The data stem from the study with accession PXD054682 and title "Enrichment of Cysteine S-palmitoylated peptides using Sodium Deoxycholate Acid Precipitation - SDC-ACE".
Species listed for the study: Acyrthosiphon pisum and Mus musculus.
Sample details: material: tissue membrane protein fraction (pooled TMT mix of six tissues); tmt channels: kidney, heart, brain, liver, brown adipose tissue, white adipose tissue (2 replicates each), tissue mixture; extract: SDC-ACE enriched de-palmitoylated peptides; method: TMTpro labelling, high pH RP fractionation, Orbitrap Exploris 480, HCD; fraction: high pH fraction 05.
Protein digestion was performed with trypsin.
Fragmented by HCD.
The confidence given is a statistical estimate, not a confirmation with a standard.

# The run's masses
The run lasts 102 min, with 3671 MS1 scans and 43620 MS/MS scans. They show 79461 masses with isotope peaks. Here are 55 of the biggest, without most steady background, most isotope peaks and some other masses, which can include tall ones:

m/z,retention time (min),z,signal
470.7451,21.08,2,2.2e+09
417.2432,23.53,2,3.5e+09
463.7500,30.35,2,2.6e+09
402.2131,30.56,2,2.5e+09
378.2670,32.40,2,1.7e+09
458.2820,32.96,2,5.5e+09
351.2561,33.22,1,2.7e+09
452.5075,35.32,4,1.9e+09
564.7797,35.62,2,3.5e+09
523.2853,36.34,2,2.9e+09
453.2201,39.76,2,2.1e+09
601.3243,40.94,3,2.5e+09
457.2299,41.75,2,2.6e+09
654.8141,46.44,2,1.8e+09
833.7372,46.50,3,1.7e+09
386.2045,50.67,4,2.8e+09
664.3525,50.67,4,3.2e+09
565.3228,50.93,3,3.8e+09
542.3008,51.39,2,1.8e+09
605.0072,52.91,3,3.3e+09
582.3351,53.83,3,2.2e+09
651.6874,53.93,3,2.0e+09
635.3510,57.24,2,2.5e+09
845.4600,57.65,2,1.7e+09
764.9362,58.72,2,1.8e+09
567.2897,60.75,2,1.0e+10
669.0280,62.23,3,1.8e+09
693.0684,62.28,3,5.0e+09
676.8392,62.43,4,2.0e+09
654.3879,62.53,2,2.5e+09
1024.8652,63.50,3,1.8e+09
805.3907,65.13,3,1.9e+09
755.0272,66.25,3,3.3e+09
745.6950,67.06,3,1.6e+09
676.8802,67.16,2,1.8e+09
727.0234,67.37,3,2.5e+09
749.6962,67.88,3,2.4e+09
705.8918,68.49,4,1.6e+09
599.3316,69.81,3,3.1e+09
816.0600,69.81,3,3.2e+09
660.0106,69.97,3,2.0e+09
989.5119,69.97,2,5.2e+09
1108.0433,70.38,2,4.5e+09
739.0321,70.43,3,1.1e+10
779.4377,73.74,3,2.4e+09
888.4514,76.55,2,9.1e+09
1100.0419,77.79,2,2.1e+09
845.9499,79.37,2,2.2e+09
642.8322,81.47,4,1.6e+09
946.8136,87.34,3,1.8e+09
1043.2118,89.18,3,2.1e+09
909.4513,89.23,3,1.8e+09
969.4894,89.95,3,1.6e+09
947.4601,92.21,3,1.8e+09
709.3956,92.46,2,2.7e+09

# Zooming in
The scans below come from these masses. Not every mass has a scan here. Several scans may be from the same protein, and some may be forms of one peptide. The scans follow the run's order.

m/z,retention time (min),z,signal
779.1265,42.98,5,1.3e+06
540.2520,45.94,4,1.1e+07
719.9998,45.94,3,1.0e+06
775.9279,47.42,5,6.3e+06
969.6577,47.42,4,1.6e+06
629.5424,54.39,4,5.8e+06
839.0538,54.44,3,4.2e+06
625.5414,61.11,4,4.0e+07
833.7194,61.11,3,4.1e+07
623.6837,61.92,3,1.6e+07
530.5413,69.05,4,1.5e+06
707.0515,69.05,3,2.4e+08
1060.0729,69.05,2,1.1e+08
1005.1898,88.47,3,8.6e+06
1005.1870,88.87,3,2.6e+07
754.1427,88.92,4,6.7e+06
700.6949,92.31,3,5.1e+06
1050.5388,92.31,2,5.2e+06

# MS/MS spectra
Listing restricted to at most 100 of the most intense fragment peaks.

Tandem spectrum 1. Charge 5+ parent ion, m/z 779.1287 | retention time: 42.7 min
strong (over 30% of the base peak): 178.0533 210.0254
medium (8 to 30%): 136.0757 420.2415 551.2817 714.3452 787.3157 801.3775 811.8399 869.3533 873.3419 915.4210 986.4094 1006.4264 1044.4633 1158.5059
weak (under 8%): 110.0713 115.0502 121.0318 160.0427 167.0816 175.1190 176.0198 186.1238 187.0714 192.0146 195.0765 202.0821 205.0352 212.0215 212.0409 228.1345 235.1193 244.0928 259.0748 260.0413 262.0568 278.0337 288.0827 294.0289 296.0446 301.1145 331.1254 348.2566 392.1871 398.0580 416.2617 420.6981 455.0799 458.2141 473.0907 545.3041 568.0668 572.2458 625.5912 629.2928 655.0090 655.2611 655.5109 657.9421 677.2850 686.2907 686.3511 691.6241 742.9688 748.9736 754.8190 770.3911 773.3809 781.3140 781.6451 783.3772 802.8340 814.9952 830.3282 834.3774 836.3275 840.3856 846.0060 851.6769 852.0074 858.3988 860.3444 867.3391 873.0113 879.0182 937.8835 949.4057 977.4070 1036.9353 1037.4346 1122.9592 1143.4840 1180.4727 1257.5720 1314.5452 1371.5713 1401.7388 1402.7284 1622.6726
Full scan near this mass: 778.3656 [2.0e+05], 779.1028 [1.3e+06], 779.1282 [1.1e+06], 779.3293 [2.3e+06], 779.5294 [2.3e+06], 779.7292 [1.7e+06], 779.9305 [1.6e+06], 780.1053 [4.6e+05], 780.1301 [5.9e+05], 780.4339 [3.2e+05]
Match: [TMTpro]-NM[Oxidation]YSGGENVQMN[Deamidated]GDTPHDGGHGGGGHGDC[Carbamidomethyl]EELQR at M+1
Chance of being right: 55%
Runners-up: [TMTpro]-N[Deamidated]M[Oxidation]YSGGENVQMNGDTPHDGGHGGGGHGDC[Carbamidomethyl]EELQR at M+1 [35%]
Peak assignments for the leading candidate:
mz,ion
110.07,immonium H
136.08,immonium Y
175.12,y1
202.08,int(SGG)
244.09,int(GGE)
288.08,int(N[Deamidated]GD)
301.11,int(GEN)
331.13,int(SGGE)
416.26,y3
545.30,y4
572.25,y9++
625.59,y18+++
657.94,y19+++
677.29,y13-H2O++
686.29,y13++
691.62,y20+++
748.97,y22+++
754.82,y14++
787.32,y23+++
802.83,y16-H2O++
811.84,y16++
834.38,y6
860.34,y17-H2O++
869.35,y17++
937.88,y18++
949.41,y7
977.41,y19-H2O++
986.41,y19++
1006.43,y8
1036.94,y20++
1037.43,y20++ M+1
1122.96,y22++
1143.48,y9
1180.47,y23++
1314.55,y12
1371.57,y13
1622.67,y16

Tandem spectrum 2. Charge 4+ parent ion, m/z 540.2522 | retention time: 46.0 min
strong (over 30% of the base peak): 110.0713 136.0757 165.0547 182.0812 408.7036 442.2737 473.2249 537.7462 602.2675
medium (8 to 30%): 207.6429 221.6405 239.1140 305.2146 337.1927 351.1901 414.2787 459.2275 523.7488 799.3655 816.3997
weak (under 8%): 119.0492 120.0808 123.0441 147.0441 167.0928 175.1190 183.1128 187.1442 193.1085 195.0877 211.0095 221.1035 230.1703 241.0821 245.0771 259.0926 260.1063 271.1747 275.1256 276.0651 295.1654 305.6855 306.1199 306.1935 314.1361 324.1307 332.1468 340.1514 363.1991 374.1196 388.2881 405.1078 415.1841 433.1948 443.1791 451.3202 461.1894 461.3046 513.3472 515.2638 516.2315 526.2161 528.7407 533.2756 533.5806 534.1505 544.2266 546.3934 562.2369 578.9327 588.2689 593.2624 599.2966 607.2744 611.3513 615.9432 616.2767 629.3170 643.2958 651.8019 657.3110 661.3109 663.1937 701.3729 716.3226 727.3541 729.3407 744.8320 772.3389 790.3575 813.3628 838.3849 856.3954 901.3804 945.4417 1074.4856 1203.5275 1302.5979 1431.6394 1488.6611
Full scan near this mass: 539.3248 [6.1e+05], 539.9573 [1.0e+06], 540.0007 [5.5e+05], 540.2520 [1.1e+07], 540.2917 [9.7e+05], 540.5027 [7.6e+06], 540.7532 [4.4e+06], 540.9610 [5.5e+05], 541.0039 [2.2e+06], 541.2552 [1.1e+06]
Match: [TMTpro]-HVC[Carbamidomethyl]DEEEVEGHHTIY
Chance of being right: 99%
Peak assignments:
mz,ion
110.07,immonium H
136.08,immonium Y
167.09,int(GH-CO)
182.08,y1
195.09,int(GH)
221.10,int(HT-H2O)
221.64,b1++
239.11,int(HT)
241.08,int(EE-H2O)
245.08,int(DE)
259.09,int(EE)
260.11,int(VC[Carbamidomethyl])
271.17,b2++
275.13,int(HH)
276.07,int(C[Carbamidomethyl]D)
295.17,y2
305.21,tag ion
306.12,int(EGH-H2O)
324.13,int(EGH)
332.15,int(GHH)
351.19,b3++
374.12,int(DEE)
405.11,int(C[Carbamidomethyl]DE)
408.70,b4++
414.28,a1
415.18,int(EVEG)
433.19,int(GHHT)
442.27,b1
461.19,int(EGHH)
473.22,b5++
513.35,a2
515.26,y4-H2O
528.74,b6-H2O++
533.28,y4
534.15,int(C[Carbamidomethyl]DEE)
537.75,b6++
588.27,b12+++
593.26,b7-H2O++
602.27,b7++
607.27,y10++
651.80,b8++
701.37,b3
716.32,b9++
727.35,y6
744.83,b10++
813.36,b11++
816.40,b4
838.38,y7-H2O
856.40,y7
945.44,b5
1074.49,b6
1203.53,b7
1302.60,b8
1431.64,b9
1488.66,b10

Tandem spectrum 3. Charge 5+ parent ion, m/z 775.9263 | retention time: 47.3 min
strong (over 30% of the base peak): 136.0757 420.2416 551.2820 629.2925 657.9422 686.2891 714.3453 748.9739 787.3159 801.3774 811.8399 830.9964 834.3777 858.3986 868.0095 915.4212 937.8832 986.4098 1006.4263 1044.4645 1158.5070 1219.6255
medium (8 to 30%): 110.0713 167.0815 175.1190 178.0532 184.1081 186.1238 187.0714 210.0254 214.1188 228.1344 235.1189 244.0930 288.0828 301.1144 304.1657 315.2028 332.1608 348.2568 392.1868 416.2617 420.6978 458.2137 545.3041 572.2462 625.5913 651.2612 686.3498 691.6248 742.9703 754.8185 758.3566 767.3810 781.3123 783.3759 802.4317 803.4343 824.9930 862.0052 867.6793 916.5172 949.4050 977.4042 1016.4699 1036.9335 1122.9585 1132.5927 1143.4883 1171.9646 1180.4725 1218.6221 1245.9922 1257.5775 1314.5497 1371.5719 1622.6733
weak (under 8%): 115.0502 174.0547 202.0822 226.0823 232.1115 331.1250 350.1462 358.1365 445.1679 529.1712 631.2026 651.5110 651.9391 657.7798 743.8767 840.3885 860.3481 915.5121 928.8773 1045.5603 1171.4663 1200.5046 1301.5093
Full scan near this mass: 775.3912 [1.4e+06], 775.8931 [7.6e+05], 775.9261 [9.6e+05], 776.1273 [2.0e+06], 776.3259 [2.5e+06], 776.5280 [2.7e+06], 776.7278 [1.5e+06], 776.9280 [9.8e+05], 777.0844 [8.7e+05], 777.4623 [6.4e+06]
Match: [TMTpro]-N[Deamidated]MYSGGENVQMNGDTPHDGGHGGGGHGDC[Carbamidomethyl]EELQR at M+1
Chance of being right: 90%
Peak assignments:
mz,ion
110.07,immonium H
115.05,int(GG)
136.08,immonium Y
175.12,y1
186.12,int(NV-CO)
187.07,int(GE)
202.08,int(SGG)
214.12,int(NV)
226.08,int(EN-H2O)
228.13,int(VQ)
235.12,int(PH)
244.09,int(EN)
301.11,int(GEN)
331.13,int(SGGE)
350.15,int(PHD)
358.14,int(GGEN)
416.26,y3
420.24,b1
545.30,y4
551.28,b2
572.25,y9++
625.59,y18+++
657.78,y12++
657.94,y19+++
686.29,y13++
686.35,a3
691.62,y20+++
714.35,b3
748.97,y22+++
754.82,y14++
801.38,b4
811.84,y16++
834.38,y6
840.39,b5-H2O
858.40,b5
860.35,y17-H2O++
915.42,b6
928.88,y18-H2O++
937.88,y18++
949.41,y7
977.40,y19-H2O++
986.41,y19++
1006.43,y8
1016.47,a7
1036.93,y20++
1044.46,b7
1122.96,y22++
1143.49,y9
1158.51,b8
1171.47,y23-NH3++
1171.96,y23-NH3++ M+1
1200.50,y10
1257.58,b9
1314.55,y12
1371.57,y13
1622.67,y16

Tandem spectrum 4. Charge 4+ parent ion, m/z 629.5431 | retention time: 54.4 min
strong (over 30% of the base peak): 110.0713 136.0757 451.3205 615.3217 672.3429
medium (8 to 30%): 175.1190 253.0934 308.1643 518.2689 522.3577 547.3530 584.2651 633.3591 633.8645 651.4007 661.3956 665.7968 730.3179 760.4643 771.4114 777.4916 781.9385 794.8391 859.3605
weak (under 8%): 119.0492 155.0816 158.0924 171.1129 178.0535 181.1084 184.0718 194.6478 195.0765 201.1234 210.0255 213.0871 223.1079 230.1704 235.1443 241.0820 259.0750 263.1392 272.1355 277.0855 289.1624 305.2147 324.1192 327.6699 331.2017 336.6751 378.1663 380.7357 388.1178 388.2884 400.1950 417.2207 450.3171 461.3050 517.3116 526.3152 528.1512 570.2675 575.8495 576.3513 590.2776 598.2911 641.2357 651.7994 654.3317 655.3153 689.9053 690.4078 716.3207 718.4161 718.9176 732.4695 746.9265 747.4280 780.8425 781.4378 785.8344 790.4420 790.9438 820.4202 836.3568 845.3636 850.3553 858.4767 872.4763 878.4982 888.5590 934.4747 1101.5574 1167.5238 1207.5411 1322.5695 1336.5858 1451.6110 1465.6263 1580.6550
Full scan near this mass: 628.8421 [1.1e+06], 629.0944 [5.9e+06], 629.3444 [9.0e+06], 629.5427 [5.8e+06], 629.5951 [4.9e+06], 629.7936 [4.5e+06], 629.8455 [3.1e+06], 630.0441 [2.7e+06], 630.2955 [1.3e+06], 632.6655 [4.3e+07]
Match: HDC[Carbamidomethyl]DLLREQYEEEM[Oxidation]EAK[TMTpro]
Chance of being right: 99%
Peak assignments:
mz,ion
110.07,immonium H
136.08,immonium Y
253.09,b2
305.21,tag ion
451.32,y1
522.36,y2
528.15,b4
584.27,b9++
641.24,b5
651.40,y3
665.80,b10++
730.32,b11++
785.83,b12-H2O++
794.84,b12++
850.36,b13-H2O++
859.36,b13++
1167.52,b9

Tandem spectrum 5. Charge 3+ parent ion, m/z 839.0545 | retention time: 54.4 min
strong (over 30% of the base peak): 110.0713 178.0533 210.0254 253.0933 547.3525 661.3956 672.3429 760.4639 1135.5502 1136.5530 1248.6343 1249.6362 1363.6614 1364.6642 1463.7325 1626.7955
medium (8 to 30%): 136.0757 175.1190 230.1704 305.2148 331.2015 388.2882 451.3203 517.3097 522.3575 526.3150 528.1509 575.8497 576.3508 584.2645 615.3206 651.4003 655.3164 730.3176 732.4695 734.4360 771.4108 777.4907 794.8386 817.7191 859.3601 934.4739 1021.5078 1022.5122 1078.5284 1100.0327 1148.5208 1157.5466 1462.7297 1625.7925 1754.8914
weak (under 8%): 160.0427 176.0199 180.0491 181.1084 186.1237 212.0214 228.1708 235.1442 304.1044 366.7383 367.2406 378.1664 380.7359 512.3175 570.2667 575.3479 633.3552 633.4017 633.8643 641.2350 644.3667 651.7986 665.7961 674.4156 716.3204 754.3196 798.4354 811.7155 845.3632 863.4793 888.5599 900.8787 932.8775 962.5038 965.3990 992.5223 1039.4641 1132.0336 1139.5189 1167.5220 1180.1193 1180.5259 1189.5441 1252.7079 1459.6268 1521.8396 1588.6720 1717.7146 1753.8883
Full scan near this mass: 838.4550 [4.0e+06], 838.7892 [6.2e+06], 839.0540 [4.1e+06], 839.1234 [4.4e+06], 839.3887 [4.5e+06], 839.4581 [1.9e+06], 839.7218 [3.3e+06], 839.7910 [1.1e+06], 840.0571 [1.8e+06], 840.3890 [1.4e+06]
The same neutral mass as scan 4, in a different charge state and at about the same time. Recurring here: that scan's b9++, b10++, b11++, b12++, b13++, y1, y2 and y3.
Match: HDC[Carbamidomethyl]DLLREQYEEEM[Oxidation]EAK[TMTpro]
Chance of being right: 99%
Peak assignments:
mz,ion
110.07,immonium H
136.08,immonium Y
253.09,b2
305.21,tag ion
451.32,y1
512.32,int(LLRE)
522.36,y2
528.15,b4
584.26,b9++
641.24,b5
651.40,y3
665.80,b10++
730.32,b11++
734.44,y4-CH4SO
754.32,b6
794.84,b12++
798.44,y4
817.72,p-CH4SO+++
859.36,b13++
863.48,y5-CH4SO
932.88,b14++
992.52,y6-CH4SO
1039.46,b8
1100.03,y15-CH4SO++
1132.03,y15++
1157.55,y16-CH4SO++
1167.52,b9
1189.54,y16++
1459.63,b11
1588.67,b12
1717.71,b13

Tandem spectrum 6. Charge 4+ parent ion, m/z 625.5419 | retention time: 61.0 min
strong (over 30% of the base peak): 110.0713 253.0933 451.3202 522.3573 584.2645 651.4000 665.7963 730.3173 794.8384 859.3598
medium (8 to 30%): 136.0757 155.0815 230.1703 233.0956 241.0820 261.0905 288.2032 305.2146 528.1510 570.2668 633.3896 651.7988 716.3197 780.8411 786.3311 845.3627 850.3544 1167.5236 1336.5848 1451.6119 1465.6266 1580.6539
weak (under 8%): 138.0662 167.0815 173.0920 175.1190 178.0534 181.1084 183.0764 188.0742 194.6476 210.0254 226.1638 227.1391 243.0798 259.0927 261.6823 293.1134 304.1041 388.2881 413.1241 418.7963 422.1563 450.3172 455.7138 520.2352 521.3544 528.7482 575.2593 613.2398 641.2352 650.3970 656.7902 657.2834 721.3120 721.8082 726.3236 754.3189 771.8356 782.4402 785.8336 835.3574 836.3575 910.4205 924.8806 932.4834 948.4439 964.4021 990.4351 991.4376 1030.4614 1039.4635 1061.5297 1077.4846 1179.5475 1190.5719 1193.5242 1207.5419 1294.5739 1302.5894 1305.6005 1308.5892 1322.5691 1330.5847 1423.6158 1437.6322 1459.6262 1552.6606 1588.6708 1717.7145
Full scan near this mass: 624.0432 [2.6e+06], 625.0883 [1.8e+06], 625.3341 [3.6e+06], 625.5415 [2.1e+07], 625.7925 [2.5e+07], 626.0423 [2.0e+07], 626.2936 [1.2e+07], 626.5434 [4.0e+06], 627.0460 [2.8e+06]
Compared with scan 5, the neutral mass is about 16.00 Da lighter. Recurring here: scan 5's b11++, b12, b12++, b13, b13++, y1, y2 and y3. Shifted by that mass, divided by the ion's charge: scan 5's b14++ to 924.88, y4 to 782.44.
Match: HDC[Carbamidomethyl]DLLREQYEEEMEAK[TMTpro]
Chance of being right: 99%
Peak assignments:
mz,ion
110.07,immonium H
136.08,immonium Y
226.16,y1++
233.10,int(EM-CO)
241.08,int(EE-H2O)
243.08,int(EM-H2O)
253.09,b2
259.09,int(EE)
261.09,int(EM)
261.68,y2++
293.11,int(YE)
305.21,tag ion
413.12,b3
422.16,int(YEE)
451.32,y1
455.71,b7++
520.24,b8++
522.36,y2
528.15,b4
575.26,b9-H2O++
584.26,b9++
613.24,a5
633.39,y3-H2O
641.24,b5
651.40,y3
656.79,b10-H2O++
657.28,b10-NH3++
665.80,b10++
721.31,b11-H2O++
721.81,b11-NH3++
726.32,a6
730.32,b11++
754.32,b6
782.44,y4
785.83,b12-H2O++
786.33,b12-NH3++
794.84,b12++
850.35,b13-H2O++
859.36,b13++
910.42,b7
924.88,b14++
1039.46,b8
1167.52,b9
1302.59,a10
1330.58,b10
1459.63,b11
1588.67,b12
1717.71,b13

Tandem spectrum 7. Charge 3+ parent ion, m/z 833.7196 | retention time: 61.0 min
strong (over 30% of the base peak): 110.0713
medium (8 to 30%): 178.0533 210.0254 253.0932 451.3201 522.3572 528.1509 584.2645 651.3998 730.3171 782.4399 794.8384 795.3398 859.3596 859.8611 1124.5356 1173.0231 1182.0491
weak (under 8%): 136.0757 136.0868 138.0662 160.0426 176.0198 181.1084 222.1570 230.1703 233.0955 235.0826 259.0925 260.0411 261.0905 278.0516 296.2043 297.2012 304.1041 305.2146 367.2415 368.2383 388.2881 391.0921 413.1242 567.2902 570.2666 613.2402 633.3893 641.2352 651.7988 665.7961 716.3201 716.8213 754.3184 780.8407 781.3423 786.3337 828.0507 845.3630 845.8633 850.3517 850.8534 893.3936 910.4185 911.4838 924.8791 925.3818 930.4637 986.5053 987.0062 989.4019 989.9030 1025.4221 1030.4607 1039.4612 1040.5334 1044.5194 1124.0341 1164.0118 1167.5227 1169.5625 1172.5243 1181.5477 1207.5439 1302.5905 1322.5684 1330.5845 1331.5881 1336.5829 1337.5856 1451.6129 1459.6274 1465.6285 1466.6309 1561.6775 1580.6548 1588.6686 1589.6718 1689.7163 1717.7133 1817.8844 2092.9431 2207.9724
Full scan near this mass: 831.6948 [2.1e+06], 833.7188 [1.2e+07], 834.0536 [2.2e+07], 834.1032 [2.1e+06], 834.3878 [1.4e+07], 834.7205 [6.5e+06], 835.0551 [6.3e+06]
Same neutral mass as scan 6, in a different charge state and at about the same time. Recurring here: scan 6's b12++, b13, b13++, b14++, y1, y2, y3 and y4.
Match: HDC[Carbamidomethyl]DLLREQYEEEMEAK[TMTpro]
Chance of being right: 99%
Peak assignments:
mz,ion
110.07,immonium H
136.08,immonium Y
233.10,int(EM-CO)
235.08,b2-H2O
253.09,b2
259.09,int(EE)
261.09,int(EM)
305.21,tag ion
391.09,int(DC[Carbamidomethyl]D)
413.12,b3
451.32,y1
522.36,y2
528.15,b4
584.26,b9++
613.24,a5
633.39,y3-H2O
641.24,b5
651.40,y3
665.80,b10++
730.32,b11++
754.32,b6
782.44,y4
794.84,b12++
795.34,b12++ M+1
828.05,p-NH3+++
850.35,b13-H2O++
850.85,b13-NH3++
859.36,b13++
859.86,b13++ M+1
893.39,b7-NH3
910.42,b7
911.48,y5
924.88,b14++
925.38,b14++ M+1
986.51,y13++
987.01,y13++ M+1
989.40,b15++
989.90,b15++ M+1
1039.46,b8
1040.53,y6
1124.03,y15++
1124.54,y15++ M+1
1167.52,b9
1169.56,y7
1173.02,y16-NH3++
1181.55,y16++
1182.05,y16++ M+1
1302.59,a10
1330.58,b10
1331.59,b10 M+1
1459.63,b11
1588.67,b12
1589.67,b12 M+1
1689.72,a13
1717.71,b13

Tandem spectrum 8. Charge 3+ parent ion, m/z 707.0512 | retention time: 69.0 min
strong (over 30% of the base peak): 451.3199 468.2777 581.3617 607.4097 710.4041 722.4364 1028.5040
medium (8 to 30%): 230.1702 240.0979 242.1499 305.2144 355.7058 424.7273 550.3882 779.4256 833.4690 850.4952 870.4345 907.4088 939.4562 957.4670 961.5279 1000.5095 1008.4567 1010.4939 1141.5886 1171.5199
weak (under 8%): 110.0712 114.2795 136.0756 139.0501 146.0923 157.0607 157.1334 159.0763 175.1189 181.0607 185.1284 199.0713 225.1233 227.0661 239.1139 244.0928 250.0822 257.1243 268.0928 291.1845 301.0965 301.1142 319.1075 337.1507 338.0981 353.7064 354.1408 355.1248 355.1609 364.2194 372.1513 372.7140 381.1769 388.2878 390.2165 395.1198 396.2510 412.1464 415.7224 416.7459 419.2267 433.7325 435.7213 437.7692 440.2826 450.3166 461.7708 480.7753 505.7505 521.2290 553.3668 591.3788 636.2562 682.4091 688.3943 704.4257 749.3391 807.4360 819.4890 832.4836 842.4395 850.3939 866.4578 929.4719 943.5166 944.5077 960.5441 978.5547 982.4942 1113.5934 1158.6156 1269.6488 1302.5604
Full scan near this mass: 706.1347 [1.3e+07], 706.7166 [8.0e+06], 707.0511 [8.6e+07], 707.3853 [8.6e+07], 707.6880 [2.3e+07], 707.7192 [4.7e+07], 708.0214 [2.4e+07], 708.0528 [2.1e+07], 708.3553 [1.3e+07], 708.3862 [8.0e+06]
Match: [TMTpro]-YLEC[Carbamidomethyl]SALQQDGVK[TMTpro]
Chance of being right: 99%
Peak assignments:
mz,ion
136.08,immonium Y
157.13,int(AL-CO)
159.08,int(SA)
185.13,int(AL)
242.15,int(LQ)
244.09,int(QD)
257.12,int(QQ)
301.10,int(C[Carbamidomethyl]SA-H2O)
301.11,int(QDG)
305.21,tag ion
319.11,int(C[Carbamidomethyl]SA)
372.15,int(QQD)
416.75,y5-H2O++
440.28,a1
451.32,y1
468.28,b1
480.78,y6-H2O++
550.39,y2
553.37,a2
581.36,b2
607.41,y3
682.41,a3
704.43,y4-H2O
710.40,b3
722.44,y4
832.48,y5-H2O
833.47,y5-NH3
842.44,a4
850.50,y5
870.43,b4
929.47,a5
939.46,b5-H2O
957.47,b5
960.54,y6-H2O
961.53,y6-NH3
978.55,y6
1000.51,a6
1010.49,b6-H2O
1028.50,b6
1113.59,a7
1141.59,b7
1269.65,b8

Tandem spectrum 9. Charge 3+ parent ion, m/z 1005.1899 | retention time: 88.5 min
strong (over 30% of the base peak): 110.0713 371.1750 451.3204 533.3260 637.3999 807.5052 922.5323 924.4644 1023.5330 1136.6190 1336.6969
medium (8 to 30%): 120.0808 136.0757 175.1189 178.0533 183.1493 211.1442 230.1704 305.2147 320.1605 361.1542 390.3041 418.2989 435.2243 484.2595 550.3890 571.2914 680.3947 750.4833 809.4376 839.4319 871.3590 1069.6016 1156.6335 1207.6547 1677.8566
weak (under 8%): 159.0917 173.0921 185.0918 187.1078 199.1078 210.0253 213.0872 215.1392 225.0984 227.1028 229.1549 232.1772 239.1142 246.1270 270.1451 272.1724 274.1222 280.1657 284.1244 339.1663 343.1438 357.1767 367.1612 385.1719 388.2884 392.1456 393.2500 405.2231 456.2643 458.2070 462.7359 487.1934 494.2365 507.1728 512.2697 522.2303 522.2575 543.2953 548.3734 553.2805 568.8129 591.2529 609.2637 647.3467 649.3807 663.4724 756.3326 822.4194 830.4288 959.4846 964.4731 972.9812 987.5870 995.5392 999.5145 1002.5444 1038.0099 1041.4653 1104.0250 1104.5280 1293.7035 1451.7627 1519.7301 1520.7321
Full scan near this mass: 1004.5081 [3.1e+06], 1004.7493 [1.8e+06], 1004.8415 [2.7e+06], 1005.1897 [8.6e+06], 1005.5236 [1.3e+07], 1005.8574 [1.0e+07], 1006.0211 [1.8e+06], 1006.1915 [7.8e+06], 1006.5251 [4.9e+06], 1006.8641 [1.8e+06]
Match: [TMTpro]-IDFEDVIAEPEGTHSFDGIWK[TMTpro]
Chance of being right: 99%
Peak assignments:
mz,ion
110.07,immonium H
120.08,immonium F
159.09,immonium W
199.11,int(EP-CO)
225.10,int(HS)
227.10,int(EP)
239.11,int(TH)
284.12,int(PEG)
305.21,tag ion
385.17,int(PEGT)
390.30,a1
392.15,int(DFE)
418.30,b1
451.32,y1
487.19,int(HSFD)
507.17,int(DFED)
522.23,int(PEGTH)
533.33,b2
609.26,int(PEGTHS)
637.40,y2
647.35,y8++
680.39,b3
750.48,y3
807.51,y4
809.44,b4
830.43,y12-H2O++
839.43,y12++
922.53,y5
924.46,b5
972.98,b15++
995.54,a6
999.51,p-NH3+++
1023.53,b6
1069.60,y6
1104.03,b17++
1104.53,b17++ M+1
1136.62,b7
1156.63,y7
1207.65,b8
1293.70,y8
1336.70,b9
1451.76,y10
1677.86,y12

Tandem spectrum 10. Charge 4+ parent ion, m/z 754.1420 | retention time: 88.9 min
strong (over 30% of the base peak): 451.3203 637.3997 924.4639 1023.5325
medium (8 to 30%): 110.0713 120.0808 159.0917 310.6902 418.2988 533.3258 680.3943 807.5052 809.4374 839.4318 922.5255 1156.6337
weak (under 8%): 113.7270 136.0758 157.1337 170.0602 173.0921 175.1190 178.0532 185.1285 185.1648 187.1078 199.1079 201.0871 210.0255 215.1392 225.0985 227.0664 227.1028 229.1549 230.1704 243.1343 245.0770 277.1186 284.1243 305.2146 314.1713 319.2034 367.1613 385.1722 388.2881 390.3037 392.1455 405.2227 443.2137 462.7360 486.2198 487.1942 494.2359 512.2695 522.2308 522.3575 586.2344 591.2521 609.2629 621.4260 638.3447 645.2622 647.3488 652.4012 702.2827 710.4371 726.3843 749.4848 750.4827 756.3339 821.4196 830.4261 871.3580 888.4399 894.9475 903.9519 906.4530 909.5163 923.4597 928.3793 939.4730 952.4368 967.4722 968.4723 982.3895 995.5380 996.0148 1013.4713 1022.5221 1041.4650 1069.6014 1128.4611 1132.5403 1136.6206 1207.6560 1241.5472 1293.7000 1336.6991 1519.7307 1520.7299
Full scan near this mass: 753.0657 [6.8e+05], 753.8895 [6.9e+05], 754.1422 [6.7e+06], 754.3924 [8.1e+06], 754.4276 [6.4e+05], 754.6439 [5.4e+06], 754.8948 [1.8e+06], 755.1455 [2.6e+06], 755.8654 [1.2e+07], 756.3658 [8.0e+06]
The same neutral mass as scan 9, at another charge and at about the same time. Recurring here: scan 9's y3, y4, y5, y6, y7, y8, y8++ and y12++.
Match: [TMTpro]-IDFEDVIAEPEGTHSFDGIWK[TMTpro]
Chance of being right: 99%
Peak assignments:
mz,ion
110.07,immonium H
120.08,immonium F
157.13,int(IA-CO)
159.09,immonium W
173.09,int(AE-CO)
185.13,int(IA)
199.11,int(EP-CO)
201.09,int(AE)
225.10,int(HS)
227.07,int(ED-H2O)
227.10,int(EP)
245.08,int(ED)
277.12,int(FE)
284.12,int(PEG)
305.21,tag ion
310.69,y2-NH3++
314.17,int(IAE)
319.20,y2++
385.17,int(PEGT)
390.30,a1
392.15,int(DFE)
418.30,b1
451.32,y1
487.19,int(HSFD)
522.23,int(PEGTH)
533.33,b2
609.26,int(PEGTHS)
637.40,y2
638.34,y8-H2O++
647.35,y8++
652.40,a3
680.39,b3
726.38,y10++
750.48,y3
807.51,y4
809.44,b4
830.43,y12-H2O++
839.43,y12++
894.95,y13-H2O++
903.95,y13++
906.45,b5-H2O
922.53,y5
924.46,b5
939.47,y14++
995.54,a6
996.01,y15++
1023.53,b6
1069.60,y6
1132.54,b18++
1136.62,b7
1156.63,y7
1207.66,b8
1293.70,y8
1336.70,b9

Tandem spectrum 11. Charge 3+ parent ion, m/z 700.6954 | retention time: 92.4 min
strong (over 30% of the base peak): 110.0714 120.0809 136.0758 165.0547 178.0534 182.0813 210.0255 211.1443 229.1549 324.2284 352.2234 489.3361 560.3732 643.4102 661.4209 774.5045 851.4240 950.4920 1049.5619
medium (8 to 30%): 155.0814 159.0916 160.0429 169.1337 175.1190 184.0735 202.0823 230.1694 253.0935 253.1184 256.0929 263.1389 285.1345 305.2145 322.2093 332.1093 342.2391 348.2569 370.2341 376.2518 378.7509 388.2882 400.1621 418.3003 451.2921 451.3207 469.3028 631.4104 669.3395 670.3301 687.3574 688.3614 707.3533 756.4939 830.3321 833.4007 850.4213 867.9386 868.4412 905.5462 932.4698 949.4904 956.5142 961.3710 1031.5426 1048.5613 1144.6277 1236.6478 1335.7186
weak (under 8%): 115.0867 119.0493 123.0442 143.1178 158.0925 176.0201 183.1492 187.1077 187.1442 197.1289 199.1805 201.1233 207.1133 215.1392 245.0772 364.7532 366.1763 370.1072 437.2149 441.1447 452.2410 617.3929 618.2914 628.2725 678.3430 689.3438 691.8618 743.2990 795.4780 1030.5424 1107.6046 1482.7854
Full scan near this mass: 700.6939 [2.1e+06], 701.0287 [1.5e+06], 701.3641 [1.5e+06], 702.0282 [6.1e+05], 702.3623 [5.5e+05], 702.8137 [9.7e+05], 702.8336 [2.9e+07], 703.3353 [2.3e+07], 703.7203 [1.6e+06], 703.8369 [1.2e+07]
Match: [TMTpro]-AIATLMSDEVFHDIAY
Chance of being right: 99%
Peak assignments:
mz,ion
110.07,immonium H
120.08,immonium F
136.08,immonium Y
182.08,y1
253.12,y2
305.21,tag ion
332.11,int(SDE)
348.26,a1
366.18,int(HDI)
376.25,b1
400.16,int(FHD)
437.21,int(HDIA)
489.34,b2
560.37,b3
618.29,y5
643.41,b4-H2O
661.42,b4
756.49,b5-H2O
774.50,b5
867.94,b13++
868.44,b13++ M+1
905.55,b6
1107.60,b8
1236.65,b9
1335.72,b10
1482.79,b11

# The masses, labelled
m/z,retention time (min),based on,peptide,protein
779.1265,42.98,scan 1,[TMTpro]-NM[Oxidation]YSGGENVQMN[Deamidated]GDTPHDGGHGGGGHGDC[Carbamidomethyl]EELQR at M+1 (uncertain),Slc4a4
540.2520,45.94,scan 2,[TMTpro]-HVC[Carbamidomethyl]DEEEVEGHHTIY,Slc4a4
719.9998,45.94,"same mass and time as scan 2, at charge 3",[TMTpro]-HVC[Carbamidomethyl]DEEEVEGHHTIY,Slc4a4
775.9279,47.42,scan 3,[TMTpro]-N[Deamidated]MYSGGENVQMNGDTPHDGGHGGGGHGDC[Carbamidomethyl]EELQR at M+1,Slc4a4
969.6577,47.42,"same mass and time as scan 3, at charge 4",[TMTpro]-N[Deamidated]MYSGGENVQMNGDTPHDGGHGGGGHGDC[Carbamidomethyl]EELQR at M+1,Slc4a4
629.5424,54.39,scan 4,HDC[Carbamidomethyl]DLLREQYEEEM[Oxidation]EAK[TMTpro],Myh6
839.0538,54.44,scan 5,HDC[Carbamidomethyl]DLLREQYEEEM[Oxidation]EAK[TMTpro],Myh6
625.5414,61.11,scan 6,HDC[Carbamidomethyl]DLLREQYEEEMEAK[TMTpro],Myh6
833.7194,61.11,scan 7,HDC[Carbamidomethyl]DLLREQYEEEMEAK[TMTpro],Myh6
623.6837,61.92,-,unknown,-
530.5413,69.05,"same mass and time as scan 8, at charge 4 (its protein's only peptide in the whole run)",[TMTpro]-YLEC[Carbamidomethyl]SALQQDGVK[TMTpro],Rhog (rests on one peptide)
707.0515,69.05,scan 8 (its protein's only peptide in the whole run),[TMTpro]-YLEC[Carbamidomethyl]SALQQDGVK[TMTpro],Rhog (rests on one peptide)
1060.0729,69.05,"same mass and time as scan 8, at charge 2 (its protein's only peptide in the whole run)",[TMTpro]-YLEC[Carbamidomethyl]SALQQDGVK[TMTpro],Rhog (rests on one peptide)
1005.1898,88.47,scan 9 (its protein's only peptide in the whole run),[TMTpro]-IDFEDVIAEPEGTHSFDGIWK[TMTpro],Cav1 (rests on one peptide)
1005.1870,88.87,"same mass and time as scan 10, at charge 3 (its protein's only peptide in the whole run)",[TMTpro]-IDFEDVIAEPEGTHSFDGIWK[TMTpro],Cav1 (rests on one peptide)
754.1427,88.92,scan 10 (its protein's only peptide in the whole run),[TMTpro]-IDFEDVIAEPEGTHSFDGIWK[TMTpro],Cav1 (rests on one peptide)
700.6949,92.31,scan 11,[TMTpro]-AIATLMSDEVFHDIAY,Slc4a4
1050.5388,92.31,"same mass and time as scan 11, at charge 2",[TMTpro]-AIATLMSDEVFHDIAY,Slc4a4

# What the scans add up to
- Scans 1, 2, 3 and 11: 3 peptides of Electrogenic sodium bicarbonate cotransporter 1 (Slc4a4, O88343). These scans cover residues 16-30, 343-358 and 405-438 of its 1079 residues.